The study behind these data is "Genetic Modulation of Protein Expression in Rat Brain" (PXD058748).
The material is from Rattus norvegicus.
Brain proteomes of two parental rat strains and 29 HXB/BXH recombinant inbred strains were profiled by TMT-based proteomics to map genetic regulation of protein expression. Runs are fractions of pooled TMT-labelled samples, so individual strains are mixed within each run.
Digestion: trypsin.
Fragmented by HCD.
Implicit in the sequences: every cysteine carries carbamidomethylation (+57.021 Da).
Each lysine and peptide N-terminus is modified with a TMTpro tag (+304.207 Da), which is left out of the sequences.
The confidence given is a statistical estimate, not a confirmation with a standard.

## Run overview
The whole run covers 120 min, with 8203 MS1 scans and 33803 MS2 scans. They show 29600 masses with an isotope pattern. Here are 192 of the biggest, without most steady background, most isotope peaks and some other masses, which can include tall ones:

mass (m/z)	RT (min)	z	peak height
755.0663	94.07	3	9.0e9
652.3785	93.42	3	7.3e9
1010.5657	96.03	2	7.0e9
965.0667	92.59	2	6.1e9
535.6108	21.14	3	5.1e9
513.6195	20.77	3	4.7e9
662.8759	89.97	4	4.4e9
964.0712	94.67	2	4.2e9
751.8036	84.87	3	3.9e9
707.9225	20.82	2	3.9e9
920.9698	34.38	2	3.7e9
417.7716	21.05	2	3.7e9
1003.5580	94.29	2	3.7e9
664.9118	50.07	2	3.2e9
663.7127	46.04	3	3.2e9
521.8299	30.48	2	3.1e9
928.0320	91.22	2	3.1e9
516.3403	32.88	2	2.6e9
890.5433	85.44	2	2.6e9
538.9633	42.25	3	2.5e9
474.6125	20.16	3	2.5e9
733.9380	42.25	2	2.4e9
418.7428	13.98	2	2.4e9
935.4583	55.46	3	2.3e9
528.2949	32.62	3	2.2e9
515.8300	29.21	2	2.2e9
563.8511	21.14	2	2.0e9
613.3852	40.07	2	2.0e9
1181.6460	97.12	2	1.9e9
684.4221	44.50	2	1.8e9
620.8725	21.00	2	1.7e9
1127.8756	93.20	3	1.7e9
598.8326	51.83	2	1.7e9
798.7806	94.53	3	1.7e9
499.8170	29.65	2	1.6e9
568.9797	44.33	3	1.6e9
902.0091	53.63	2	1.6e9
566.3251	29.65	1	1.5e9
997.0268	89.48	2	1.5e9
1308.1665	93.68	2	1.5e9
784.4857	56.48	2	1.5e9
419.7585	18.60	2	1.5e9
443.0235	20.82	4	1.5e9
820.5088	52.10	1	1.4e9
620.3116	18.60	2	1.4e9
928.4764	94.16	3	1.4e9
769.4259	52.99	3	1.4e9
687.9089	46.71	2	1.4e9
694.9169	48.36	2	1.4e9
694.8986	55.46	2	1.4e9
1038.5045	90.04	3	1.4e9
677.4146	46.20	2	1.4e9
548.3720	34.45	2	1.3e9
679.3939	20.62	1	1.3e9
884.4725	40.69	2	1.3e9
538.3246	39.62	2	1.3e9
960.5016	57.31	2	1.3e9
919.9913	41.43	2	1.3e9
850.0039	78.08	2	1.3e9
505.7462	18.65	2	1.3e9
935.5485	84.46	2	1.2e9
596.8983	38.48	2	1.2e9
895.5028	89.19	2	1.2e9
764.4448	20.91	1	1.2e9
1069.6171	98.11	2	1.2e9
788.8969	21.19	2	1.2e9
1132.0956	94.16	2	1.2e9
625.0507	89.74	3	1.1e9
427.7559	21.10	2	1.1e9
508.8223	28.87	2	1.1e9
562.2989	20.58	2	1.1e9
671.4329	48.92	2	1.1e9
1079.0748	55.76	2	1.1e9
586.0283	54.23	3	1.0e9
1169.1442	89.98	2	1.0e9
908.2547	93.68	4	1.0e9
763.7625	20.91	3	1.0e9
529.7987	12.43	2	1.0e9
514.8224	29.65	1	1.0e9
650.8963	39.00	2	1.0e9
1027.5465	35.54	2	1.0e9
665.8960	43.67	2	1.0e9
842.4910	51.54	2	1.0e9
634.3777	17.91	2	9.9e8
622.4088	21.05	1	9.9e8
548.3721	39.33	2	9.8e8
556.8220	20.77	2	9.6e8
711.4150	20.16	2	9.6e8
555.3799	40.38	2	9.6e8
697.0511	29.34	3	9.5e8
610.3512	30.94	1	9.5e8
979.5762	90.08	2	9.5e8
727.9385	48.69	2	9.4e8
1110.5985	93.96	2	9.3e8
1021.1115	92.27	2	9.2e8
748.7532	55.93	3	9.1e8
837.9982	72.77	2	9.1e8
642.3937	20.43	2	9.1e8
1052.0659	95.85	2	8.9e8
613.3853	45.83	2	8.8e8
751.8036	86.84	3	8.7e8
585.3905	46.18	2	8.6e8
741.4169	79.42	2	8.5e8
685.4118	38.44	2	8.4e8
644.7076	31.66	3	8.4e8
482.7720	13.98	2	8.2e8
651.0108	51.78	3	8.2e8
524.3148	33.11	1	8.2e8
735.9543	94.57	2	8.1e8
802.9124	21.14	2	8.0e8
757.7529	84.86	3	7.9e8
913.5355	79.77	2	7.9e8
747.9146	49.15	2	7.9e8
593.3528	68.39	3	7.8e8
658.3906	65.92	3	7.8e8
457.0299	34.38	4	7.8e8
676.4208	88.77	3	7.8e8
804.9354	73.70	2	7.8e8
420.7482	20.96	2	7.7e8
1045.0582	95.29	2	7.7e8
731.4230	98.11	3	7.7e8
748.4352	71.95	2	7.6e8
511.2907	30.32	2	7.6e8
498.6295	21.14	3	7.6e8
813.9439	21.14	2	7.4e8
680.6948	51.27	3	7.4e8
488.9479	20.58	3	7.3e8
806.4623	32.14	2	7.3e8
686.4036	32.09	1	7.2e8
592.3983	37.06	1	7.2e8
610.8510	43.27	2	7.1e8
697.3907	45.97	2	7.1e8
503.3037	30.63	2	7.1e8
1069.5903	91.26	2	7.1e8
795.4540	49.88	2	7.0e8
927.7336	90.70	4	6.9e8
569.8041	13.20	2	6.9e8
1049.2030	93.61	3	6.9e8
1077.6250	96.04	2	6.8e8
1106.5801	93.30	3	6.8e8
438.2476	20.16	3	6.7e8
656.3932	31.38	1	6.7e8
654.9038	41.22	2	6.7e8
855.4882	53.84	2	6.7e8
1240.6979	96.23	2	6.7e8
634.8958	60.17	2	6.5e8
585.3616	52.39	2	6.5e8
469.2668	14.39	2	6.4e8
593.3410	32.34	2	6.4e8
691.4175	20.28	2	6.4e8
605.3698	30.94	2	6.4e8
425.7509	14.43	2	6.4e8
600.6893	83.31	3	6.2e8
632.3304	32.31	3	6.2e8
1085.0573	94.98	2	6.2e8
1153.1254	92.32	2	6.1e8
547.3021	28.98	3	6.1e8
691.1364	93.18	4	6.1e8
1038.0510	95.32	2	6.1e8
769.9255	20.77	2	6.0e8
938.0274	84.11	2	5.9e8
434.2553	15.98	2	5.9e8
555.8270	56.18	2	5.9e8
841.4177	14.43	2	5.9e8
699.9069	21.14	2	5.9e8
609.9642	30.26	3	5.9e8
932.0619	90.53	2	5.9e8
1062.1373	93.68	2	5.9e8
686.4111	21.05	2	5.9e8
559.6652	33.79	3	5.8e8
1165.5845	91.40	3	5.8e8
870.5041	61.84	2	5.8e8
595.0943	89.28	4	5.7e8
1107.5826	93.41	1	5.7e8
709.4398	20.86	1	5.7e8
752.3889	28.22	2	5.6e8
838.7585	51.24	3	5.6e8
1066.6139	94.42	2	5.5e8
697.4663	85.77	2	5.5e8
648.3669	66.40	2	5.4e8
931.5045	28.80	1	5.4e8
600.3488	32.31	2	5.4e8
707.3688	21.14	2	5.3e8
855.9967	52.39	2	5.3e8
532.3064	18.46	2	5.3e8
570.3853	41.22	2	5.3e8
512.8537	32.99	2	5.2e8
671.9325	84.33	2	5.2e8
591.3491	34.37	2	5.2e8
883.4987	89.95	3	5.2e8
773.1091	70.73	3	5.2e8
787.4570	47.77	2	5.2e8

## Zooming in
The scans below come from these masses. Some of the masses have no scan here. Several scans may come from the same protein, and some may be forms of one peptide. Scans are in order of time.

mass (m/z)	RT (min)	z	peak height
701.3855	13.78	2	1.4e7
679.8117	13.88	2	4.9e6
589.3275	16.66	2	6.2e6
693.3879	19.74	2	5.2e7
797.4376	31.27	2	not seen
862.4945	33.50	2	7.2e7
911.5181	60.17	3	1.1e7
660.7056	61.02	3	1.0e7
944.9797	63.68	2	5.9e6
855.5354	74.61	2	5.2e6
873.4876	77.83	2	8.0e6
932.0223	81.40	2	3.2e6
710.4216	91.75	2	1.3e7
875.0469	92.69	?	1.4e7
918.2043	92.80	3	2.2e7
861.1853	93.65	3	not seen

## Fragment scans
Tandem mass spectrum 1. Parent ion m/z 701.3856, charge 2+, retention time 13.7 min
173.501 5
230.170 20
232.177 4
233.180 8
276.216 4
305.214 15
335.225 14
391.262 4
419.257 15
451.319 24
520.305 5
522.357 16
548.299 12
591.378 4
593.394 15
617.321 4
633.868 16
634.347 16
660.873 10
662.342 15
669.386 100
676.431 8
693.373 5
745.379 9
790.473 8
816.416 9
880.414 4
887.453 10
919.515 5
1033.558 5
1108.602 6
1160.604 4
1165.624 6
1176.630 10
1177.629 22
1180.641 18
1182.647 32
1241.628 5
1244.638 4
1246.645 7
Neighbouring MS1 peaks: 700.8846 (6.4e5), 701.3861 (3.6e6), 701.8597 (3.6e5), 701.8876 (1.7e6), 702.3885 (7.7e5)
Matched peaks: 451.319 (y1); 522.357 (y2); 593.394 (y3); 419.257 (b1); 548.299 (b2); 662.342 (b3); 880.414 (b5); 676.431 (y4-CH4SO); 790.473 (y5-CH4SO); 919.515 (y6-CH4SO); 745.379 (b4-CH4SO); 816.416 (b5-CH4SO); 887.453 (b6-CH4SO); 391.262 (a1); 520.305 (a2); 634.347 (a3); 669.386 (parent-CH4SO 2+); 305.214 (tag ion)
Best hit: NENM(+15.99)AAK
Est. probability: 99%

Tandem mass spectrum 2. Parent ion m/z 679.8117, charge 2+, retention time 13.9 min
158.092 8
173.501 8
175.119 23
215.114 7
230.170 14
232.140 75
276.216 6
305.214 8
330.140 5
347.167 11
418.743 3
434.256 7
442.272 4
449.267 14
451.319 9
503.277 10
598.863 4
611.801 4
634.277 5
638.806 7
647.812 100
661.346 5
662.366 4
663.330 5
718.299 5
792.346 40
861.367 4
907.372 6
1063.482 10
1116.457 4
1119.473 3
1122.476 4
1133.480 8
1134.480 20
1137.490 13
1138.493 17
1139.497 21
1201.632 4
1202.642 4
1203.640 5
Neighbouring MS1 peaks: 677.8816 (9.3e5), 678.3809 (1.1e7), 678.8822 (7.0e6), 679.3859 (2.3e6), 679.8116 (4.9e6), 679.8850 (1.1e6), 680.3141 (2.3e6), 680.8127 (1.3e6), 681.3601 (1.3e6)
Matched peaks: 175.119 (y1); 232.140 (y2); 347.167 (y3); 634.277 (y6); 792.346 (y8); 907.372 (y9); 158.092 (y1-NH3); 215.114 (y2-NH3); 330.140 (y3-NH3); 718.299 (y7-NH3); 503.277 (b2-CH4SO); 661.346 (b4-CH4SO); 1063.482 (b8-CH4SO); 647.812 (parent-CH4SO 2+); 305.214 (tag ion)
Best hit: M(+15.99)DGTASEDGR
Est. probability: 99%

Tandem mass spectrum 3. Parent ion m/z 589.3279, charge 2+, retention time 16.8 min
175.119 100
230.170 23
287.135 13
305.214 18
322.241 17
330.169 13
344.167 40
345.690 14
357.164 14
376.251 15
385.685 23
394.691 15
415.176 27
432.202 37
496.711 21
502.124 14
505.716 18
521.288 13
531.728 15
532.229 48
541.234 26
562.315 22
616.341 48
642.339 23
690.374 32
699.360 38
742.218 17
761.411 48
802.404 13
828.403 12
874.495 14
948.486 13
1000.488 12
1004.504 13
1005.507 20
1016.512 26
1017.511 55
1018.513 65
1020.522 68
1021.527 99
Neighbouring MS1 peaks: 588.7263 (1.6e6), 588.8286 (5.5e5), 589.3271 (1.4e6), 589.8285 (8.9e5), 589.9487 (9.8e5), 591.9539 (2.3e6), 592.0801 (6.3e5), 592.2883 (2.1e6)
Matched peaks: 175.119 (y1); 616.341 (y6); 802.404 (y8); 376.251 (b1); 562.315 (b3); 690.374 (b5); 761.411 (b6); 874.495 (b7); 287.135 (y2-NH3); 305.214 (tag ion)
Best hit: AGEAGAIER
Est. probability: 99%

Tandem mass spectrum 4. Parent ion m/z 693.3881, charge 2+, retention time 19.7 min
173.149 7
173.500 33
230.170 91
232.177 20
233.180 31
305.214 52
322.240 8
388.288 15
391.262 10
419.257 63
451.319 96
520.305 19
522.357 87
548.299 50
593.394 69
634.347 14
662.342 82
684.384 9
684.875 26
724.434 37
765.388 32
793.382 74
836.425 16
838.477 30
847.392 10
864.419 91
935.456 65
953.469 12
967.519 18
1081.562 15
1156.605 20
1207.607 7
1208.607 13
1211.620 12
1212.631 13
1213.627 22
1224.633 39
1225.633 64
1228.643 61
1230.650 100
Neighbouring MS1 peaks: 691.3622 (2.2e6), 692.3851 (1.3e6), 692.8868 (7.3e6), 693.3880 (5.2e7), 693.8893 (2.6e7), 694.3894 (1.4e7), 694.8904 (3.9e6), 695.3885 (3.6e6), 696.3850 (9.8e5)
Against scan 1, this peptide measures about 15.99 Da lighter. Shared peaks include scan 1's b1, b2, b3, y1, y2 and y3. Shifted by that mass: scan 1's b5 to 864.419.
Matched peaks: 451.319 (y1); 522.357 (y2); 593.394 (y3); 724.434 (y4); 838.477 (y5); 967.519 (y6); 419.257 (b1); 548.299 (b2); 662.342 (b3); 793.382 (b4); 864.419 (b5); 935.456 (b6); 847.392 (b5-NH3); 391.262 (a1); 520.305 (a2); 634.347 (a3); 765.388 (a4); 836.425 (a5); 684.384 (parent-H2O 2+); 684.875 (parent-NH3 2+); 305.214 (tag ion)
Best hit: NENMAAK
Est. probability: 99%

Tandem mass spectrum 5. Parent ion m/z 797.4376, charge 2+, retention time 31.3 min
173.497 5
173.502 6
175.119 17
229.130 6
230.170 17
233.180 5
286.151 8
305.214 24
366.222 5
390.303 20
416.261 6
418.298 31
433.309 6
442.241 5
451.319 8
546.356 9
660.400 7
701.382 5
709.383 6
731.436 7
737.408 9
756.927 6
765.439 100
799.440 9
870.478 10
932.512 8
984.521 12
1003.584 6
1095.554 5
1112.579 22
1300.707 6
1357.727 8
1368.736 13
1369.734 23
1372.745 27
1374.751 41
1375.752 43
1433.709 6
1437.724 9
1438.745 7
Matched peaks: 175.119 (y1); 416.261 (y3); 418.298 (b1); 546.356 (b2); 660.400 (b3); 731.436 (b4); 932.512 (b7); 286.151 (y2-NH3); 799.440 (y8-CH4SO); 870.478 (y9-CH4SO); 984.521 (y10-CH4SO); 1112.579 (y11-CH4SO); 390.303 (a1); 765.439 (parent-CH4SO 2+); 305.214 (tag ion)
Best hit: IQNAGGSVM(+15.99)IQR
Est. probability: 99%

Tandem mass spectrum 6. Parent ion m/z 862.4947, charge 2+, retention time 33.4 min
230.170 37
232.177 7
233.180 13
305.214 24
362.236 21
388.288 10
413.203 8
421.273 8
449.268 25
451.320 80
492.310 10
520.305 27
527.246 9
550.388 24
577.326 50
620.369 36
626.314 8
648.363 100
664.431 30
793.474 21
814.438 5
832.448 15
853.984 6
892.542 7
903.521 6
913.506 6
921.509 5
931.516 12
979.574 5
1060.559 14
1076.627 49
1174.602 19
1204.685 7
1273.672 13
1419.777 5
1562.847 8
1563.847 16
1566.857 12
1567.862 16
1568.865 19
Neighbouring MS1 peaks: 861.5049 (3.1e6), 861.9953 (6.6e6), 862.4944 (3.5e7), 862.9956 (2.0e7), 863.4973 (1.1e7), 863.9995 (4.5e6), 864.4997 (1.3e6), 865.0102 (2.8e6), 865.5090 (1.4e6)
Matched peaks: 451.320 (y1); 550.388 (y2); 664.431 (y3); 793.474 (y4); 892.542 (y5); 979.574 (y6); 1076.627 (y7); 1204.685 (y9); 362.236 (b1); 449.268 (b2); 520.305 (b3); 577.326 (b4); 648.363 (b5); 832.448 (b7); 931.516 (b8); 1060.559 (b9); 1174.602 (b10); 1273.672 (b11); 814.438 (b7-H2O); 913.506 (b8-H2O); 421.273 (a2); 492.310 (a3); 620.369 (a5); 903.521 (a8); 853.984 (parent-NH3 2+); 413.203 (int PSVE); 527.246 (int PSVEN); 626.314 (int PSVENV); 305.214 (tag ion)
Best hit: GSAGAPSVENVK
Est. probability: 99%

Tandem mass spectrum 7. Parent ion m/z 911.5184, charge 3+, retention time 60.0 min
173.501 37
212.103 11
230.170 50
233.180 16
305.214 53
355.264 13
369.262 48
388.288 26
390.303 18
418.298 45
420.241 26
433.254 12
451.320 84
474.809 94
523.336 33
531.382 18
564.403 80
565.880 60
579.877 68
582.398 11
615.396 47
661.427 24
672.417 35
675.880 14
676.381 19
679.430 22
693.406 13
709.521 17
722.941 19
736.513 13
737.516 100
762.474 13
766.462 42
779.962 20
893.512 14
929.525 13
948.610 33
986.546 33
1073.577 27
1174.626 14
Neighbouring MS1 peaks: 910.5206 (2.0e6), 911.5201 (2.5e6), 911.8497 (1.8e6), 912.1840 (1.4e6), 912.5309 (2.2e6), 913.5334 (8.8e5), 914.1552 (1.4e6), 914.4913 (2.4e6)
Matched peaks: 451.320 (y1); 564.403 (y2); 679.430 (y3); 766.462 (y4); 929.525 (y5); 986.546 (y6); 1073.577 (y7); 1174.626 (y8); 737.516 (b1); 369.262 (b1 2+); 948.610 (b3); 474.809 (b3 2+); 523.336 (b4 2+); 579.877 (b5 2+); 615.396 (b6 2+); 672.417 (b7 2+); 722.941 (b8 2+); 779.962 (b9 2+); 893.512 (b12-H2O 2+); 709.521 (a1); 212.103 (int PN); 305.214 (tag ion)
Best hit: KPNPLANTNTSGYSDLK
Est. probability: 99%

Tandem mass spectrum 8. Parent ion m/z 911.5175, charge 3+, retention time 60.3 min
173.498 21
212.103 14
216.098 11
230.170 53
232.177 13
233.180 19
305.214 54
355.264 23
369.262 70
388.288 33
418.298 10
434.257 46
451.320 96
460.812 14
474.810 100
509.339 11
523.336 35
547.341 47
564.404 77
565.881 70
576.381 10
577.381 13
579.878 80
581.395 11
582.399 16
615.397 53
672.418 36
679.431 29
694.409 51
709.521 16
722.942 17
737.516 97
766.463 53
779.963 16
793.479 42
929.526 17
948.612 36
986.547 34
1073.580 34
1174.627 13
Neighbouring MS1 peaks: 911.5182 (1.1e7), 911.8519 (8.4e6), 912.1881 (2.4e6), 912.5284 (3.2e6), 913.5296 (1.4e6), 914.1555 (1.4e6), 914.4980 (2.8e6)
The same precursor as scan 7 and at about the same time. The peaks in common include that scan's y1, y2, y3, y4, y5, y6, y7 and y8.
Matched peaks: 451.320 (y1); 564.404 (y2); 679.431 (y3); 766.463 (y4); 929.526 (y5); 986.547 (y6); 1073.580 (y7); 1174.627 (y8); 737.516 (b1); 369.262 (b1 2+); 948.612 (b3); 474.810 (b3 2+); 523.336 (b4 2+); 579.878 (b5 2+); 615.397 (b6 2+); 672.418 (b7 2+); 722.942 (b8 2+); 779.963 (b9 2+); 709.521 (a1); 212.103 (int PN); 216.098 (int NT); 305.214 (tag ion)
Best hit: KPNPLANTNTSGYSDLK
Est. probability: 99%

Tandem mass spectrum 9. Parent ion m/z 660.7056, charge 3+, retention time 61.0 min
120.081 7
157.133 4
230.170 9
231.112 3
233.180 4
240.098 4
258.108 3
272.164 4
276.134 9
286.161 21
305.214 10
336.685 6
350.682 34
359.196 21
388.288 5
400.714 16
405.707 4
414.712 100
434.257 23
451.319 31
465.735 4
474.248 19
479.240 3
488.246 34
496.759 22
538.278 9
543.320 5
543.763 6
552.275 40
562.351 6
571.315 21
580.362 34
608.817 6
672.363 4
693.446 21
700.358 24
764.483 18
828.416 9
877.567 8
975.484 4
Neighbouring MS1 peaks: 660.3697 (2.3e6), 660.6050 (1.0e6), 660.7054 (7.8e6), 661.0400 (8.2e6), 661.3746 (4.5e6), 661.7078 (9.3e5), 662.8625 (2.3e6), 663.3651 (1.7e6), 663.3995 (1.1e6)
Matched peaks: 451.319 (y1); 580.362 (y2); 693.446 (y3); 764.483 (y4); 877.567 (y5); 434.257 (b1); 571.315 (b2); 286.161 (b2 2+); 700.358 (b3); 350.682 (b3 2+); 828.416 (b4); 414.712 (b4 2+); 975.484 (b5); 488.246 (b5 2+); 552.275 (b6 2+); 608.817 (b7 2+); 562.351 (y2-H2O); 405.707 (b4-H2O 2+); 479.240 (b5-H2O 2+); 543.763 (b6-NH3 2+); 543.320 (a2); 672.363 (a3); 240.098 (int EQ-H2O); 258.108 (int EQ); 276.134 (int QF); 120.081 (F immonium); 305.214 (tag ion)
Best hit: EHEQFQLAIEK
Est. probability: 99%

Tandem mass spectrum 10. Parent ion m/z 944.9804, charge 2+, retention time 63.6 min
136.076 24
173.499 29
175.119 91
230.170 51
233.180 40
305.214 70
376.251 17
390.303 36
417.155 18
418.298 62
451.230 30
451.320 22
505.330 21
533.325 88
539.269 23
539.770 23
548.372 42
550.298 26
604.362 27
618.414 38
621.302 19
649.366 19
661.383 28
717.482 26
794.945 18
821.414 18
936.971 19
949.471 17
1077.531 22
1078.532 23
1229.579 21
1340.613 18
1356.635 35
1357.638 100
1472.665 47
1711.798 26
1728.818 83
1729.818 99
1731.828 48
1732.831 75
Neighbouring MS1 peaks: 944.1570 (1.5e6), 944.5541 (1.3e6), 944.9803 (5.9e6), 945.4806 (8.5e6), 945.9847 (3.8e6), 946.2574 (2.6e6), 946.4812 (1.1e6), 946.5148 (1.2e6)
Matched peaks: 175.119 (y1); 451.230 (y3); 550.298 (y4); 649.366 (y5); 1356.635 (y10); 418.298 (b1); 533.325 (b2); 661.383 (b3); 821.414 (b4); 949.471 (b5); 1077.531 (b6); 390.303 (a1); 505.330 (a2); 417.155 (int QCQ); 136.076 (Y immonium); 305.214 (tag ion); 1078.532 (b6 13C)
Best hit: LDQCQQYVVFER
Est. probability: 99%

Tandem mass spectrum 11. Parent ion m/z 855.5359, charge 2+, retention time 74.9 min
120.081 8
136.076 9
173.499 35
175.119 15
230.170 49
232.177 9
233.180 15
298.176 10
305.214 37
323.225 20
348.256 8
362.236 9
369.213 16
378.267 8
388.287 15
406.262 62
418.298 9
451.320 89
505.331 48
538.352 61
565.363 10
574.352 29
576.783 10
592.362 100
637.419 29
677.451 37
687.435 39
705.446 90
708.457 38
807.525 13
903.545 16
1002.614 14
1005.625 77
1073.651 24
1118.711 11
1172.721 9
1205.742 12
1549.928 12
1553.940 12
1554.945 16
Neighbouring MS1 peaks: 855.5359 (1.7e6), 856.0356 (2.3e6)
Matched peaks: 451.320 (y1); 538.352 (y2); 637.419 (y3); 708.457 (y4); 807.525 (y5); 1005.625 (y7); 1118.711 (y8); 1205.742 (y9); 406.262 (b1); 505.331 (b2); 592.362 (b3); 705.446 (b4); 903.545 (b6); 1002.614 (b7); 1073.651 (b8); 1172.721 (b9); 574.352 (b3-H2O); 687.435 (b4-H2O); 378.267 (a1); 677.451 (a4); 298.176 (int SLP); 369.213 (int PTVA); 305.214 (tag ion)
Best hit: TVSLPTVAVSK
Est. probability: 99%

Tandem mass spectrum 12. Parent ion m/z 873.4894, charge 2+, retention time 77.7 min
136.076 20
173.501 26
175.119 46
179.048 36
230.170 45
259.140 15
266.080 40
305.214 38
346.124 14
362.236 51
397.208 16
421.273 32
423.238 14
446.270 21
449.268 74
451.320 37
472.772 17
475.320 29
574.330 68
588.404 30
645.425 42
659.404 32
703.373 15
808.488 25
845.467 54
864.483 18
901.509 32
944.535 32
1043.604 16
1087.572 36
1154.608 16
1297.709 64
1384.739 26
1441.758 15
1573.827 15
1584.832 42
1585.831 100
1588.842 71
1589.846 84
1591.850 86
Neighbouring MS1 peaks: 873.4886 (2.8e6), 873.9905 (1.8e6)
Matched peaks: 175.119 (y1); 446.270 (y4); 574.330 (y5); 703.373 (y6); 901.509 (y8); 1087.572 (y10); 1297.709 (y12); 1384.739 (y13); 362.236 (b1); 449.268 (b2); 659.404 (b4); 845.467 (b6); 944.535 (b7); 1043.604 (b8); 259.140 (y2-NH3); 421.273 (a2); 864.483 (parent-H2O 2+); 397.208 (int PLGE); 305.214 (tag ion)
Best hit: GSPLGEVVEQGLTR
Est. probability: 99%

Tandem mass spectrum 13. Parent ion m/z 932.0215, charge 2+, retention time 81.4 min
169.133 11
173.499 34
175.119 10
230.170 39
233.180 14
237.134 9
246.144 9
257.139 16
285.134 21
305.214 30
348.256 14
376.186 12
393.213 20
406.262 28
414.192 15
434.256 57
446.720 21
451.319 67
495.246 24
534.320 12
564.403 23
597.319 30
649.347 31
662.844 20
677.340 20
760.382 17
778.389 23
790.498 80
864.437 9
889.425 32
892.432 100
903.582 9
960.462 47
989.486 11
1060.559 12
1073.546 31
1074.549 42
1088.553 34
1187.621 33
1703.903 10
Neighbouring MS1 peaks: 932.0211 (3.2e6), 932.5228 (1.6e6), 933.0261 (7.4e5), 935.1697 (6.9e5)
Matched peaks: 451.319 (y1); 564.403 (y2); 790.498 (y4); 903.582 (y5); 434.256 (b1); 597.319 (b2); 760.382 (b3); 889.425 (b4); 960.462 (b5); 1073.546 (b6); 406.262 (a1); 305.214 (tag ion)
Best hit: EYYEALPELK
Est. probability: 99%

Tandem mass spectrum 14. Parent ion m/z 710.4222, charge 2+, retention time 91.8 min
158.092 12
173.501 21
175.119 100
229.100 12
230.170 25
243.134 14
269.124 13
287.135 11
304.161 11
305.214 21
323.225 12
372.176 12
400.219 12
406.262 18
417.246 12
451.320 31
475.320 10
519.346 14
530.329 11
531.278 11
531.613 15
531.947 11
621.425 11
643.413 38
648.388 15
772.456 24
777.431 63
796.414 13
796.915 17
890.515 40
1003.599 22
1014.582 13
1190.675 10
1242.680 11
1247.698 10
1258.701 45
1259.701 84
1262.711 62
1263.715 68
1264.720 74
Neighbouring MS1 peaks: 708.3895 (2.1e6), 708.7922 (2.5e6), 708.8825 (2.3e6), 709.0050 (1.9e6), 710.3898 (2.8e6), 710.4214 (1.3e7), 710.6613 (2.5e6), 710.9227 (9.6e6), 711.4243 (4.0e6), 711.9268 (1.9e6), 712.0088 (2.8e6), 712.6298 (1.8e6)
Matched peaks: 175.119 (y1); 304.161 (y2); 417.246 (y3); 530.329 (y4); 643.413 (y5); 772.456 (y6); 1014.582 (y8); 406.262 (b1); 519.346 (b2); 648.388 (b3); 777.431 (b4); 890.515 (b5); 1003.599 (b6); 158.092 (y1-NH3); 287.135 (y2-NH3); 400.219 (y3-NH3); 243.134 (int LE); 372.176 (int LEE); 305.214 (tag ion)
Best hit: TLEEILLER
Est. probability: 99%

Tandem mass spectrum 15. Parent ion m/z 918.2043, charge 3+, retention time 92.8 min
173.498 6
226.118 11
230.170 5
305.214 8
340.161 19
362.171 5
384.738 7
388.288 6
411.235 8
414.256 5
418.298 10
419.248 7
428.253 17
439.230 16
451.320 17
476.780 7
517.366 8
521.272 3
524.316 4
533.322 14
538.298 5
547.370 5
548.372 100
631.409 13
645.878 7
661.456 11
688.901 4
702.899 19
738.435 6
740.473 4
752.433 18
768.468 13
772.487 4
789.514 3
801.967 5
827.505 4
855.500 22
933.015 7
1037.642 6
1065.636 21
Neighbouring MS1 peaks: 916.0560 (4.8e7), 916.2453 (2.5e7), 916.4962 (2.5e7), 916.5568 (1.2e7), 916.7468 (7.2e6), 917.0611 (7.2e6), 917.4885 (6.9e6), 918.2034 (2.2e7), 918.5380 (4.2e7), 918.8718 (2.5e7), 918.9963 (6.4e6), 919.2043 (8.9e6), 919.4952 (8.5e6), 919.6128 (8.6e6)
Matched peaks: 451.320 (y1); 548.372 (y2); 661.456 (y3); 789.514 (y4); 418.298 (b1); 517.366 (b2); 631.409 (b3); 768.468 (b4); 384.738 (b4 2+); 855.500 (b5); 428.253 (b5 2+); 476.780 (b6 2+); 1065.636 (b7); 533.322 (b7 2+); 645.878 (b9 2+); 702.899 (b10 2+); 752.433 (b11 2+); 801.967 (b12 2+); 933.015 (b14 2+); 772.487 (y4-NH3); 419.248 (b5-H2O 2+); 524.316 (b7-H2O 2+); 740.473 (a4); 827.505 (a5); 1037.642 (a7); 226.118 (int PQ); 340.161 (int PQN); 362.171 (int VFD); 439.230 (int PQNV); 538.298 (int PQNVV); 305.214 (tag ion)
Best hit: LVNHSPLPQNVVFDVQIPK
Est. probability: 99%

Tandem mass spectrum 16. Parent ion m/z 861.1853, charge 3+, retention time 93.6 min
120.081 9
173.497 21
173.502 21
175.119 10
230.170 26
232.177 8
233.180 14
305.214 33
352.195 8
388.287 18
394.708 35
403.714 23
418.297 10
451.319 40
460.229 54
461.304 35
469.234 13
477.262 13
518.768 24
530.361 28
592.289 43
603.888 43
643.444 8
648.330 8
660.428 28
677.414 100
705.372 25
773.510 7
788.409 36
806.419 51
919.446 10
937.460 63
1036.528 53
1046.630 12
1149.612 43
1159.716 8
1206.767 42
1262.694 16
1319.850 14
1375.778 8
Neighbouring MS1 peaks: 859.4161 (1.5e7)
Matched peaks: 451.319 (y1); 677.414 (y3); 1206.767 (y5); 603.888 (y5 2+); 1319.850 (y6); 660.428 (y6 2+); 773.510 (y8 2+); 477.262 (b2); 592.289 (b3); 705.372 (b4); 806.419 (b5); 937.460 (b6); 1036.528 (b7); 1149.612 (b8); 1262.694 (b9); 1375.778 (b10); 788.409 (b5-H2O); 919.446 (b6-H2O); 530.361 (int PK); 643.444 (int LPK); 305.214 (tag ion)
Best hit: GDDITMVLILPKPEK
Est. probability: 99%

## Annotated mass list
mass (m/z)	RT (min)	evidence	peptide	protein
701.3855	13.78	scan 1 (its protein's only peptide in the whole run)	NENM(+15.99)AAK	Gnb5 (rests on one peptide)
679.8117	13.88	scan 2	M(+15.99)DGTASEDGR	Clasp2
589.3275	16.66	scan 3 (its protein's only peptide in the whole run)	AGEAGAIER	Ric8b (rests on one peptide)
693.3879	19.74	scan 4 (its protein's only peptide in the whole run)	NENMAAK	Gnb5 (rests on one peptide)
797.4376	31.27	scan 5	IQNAGGSVM(+15.99)IQR	Ppm1a (or a close relative)
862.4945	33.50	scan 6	GSAGAPSVENVK	Ppm1a
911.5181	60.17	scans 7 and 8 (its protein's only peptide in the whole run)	KPNPLANTNTSGYSDLK	Trip12 (rests on one peptide)
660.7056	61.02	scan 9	EHEQFQLAIEK	Kalrn
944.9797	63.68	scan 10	LDQCQQYVVFER	Kalrn (or a close relative)
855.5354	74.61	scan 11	TVSLPTVAVSK	Zc3h11a
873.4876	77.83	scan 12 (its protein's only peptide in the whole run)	GSPLGEVVEQGLTR	Dap3 (rests on one peptide)
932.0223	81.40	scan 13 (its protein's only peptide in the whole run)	EYYEALPELK	Pygl (rests on one peptide)
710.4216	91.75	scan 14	TLEEILLER	Zc3h11a
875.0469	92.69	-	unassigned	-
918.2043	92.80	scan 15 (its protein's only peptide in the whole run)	LVNHSPLPQNVVFDVQIPK	Itih2 (rests on one peptide)
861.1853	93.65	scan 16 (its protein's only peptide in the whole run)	GDDITMVLILPKPEK	Serpinc1 (rests on one peptide)

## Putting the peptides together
- Scans 5 and 6: 2 peptides of Protein phosphatase 1A (Ppm1a, P20650). These scans cover residues 87-98 and 175-186 of its 382 residues. 1 of the peptides could also come from a close relative.
- Scans 9 and 10: 2 peptides of Kalirin (Kalrn, P97924). These scans cover residues 914-924 and 1099-1110 of its 2959 residues. 1 of the peptides could also come from a close relative.
- Scans 11 and 14: 2 peptides of C3H1-type domain-containing protein (Zc3h11a, A0ABK0LL44). These scans cover residues 350-358 and 432-442 of its 807 residues.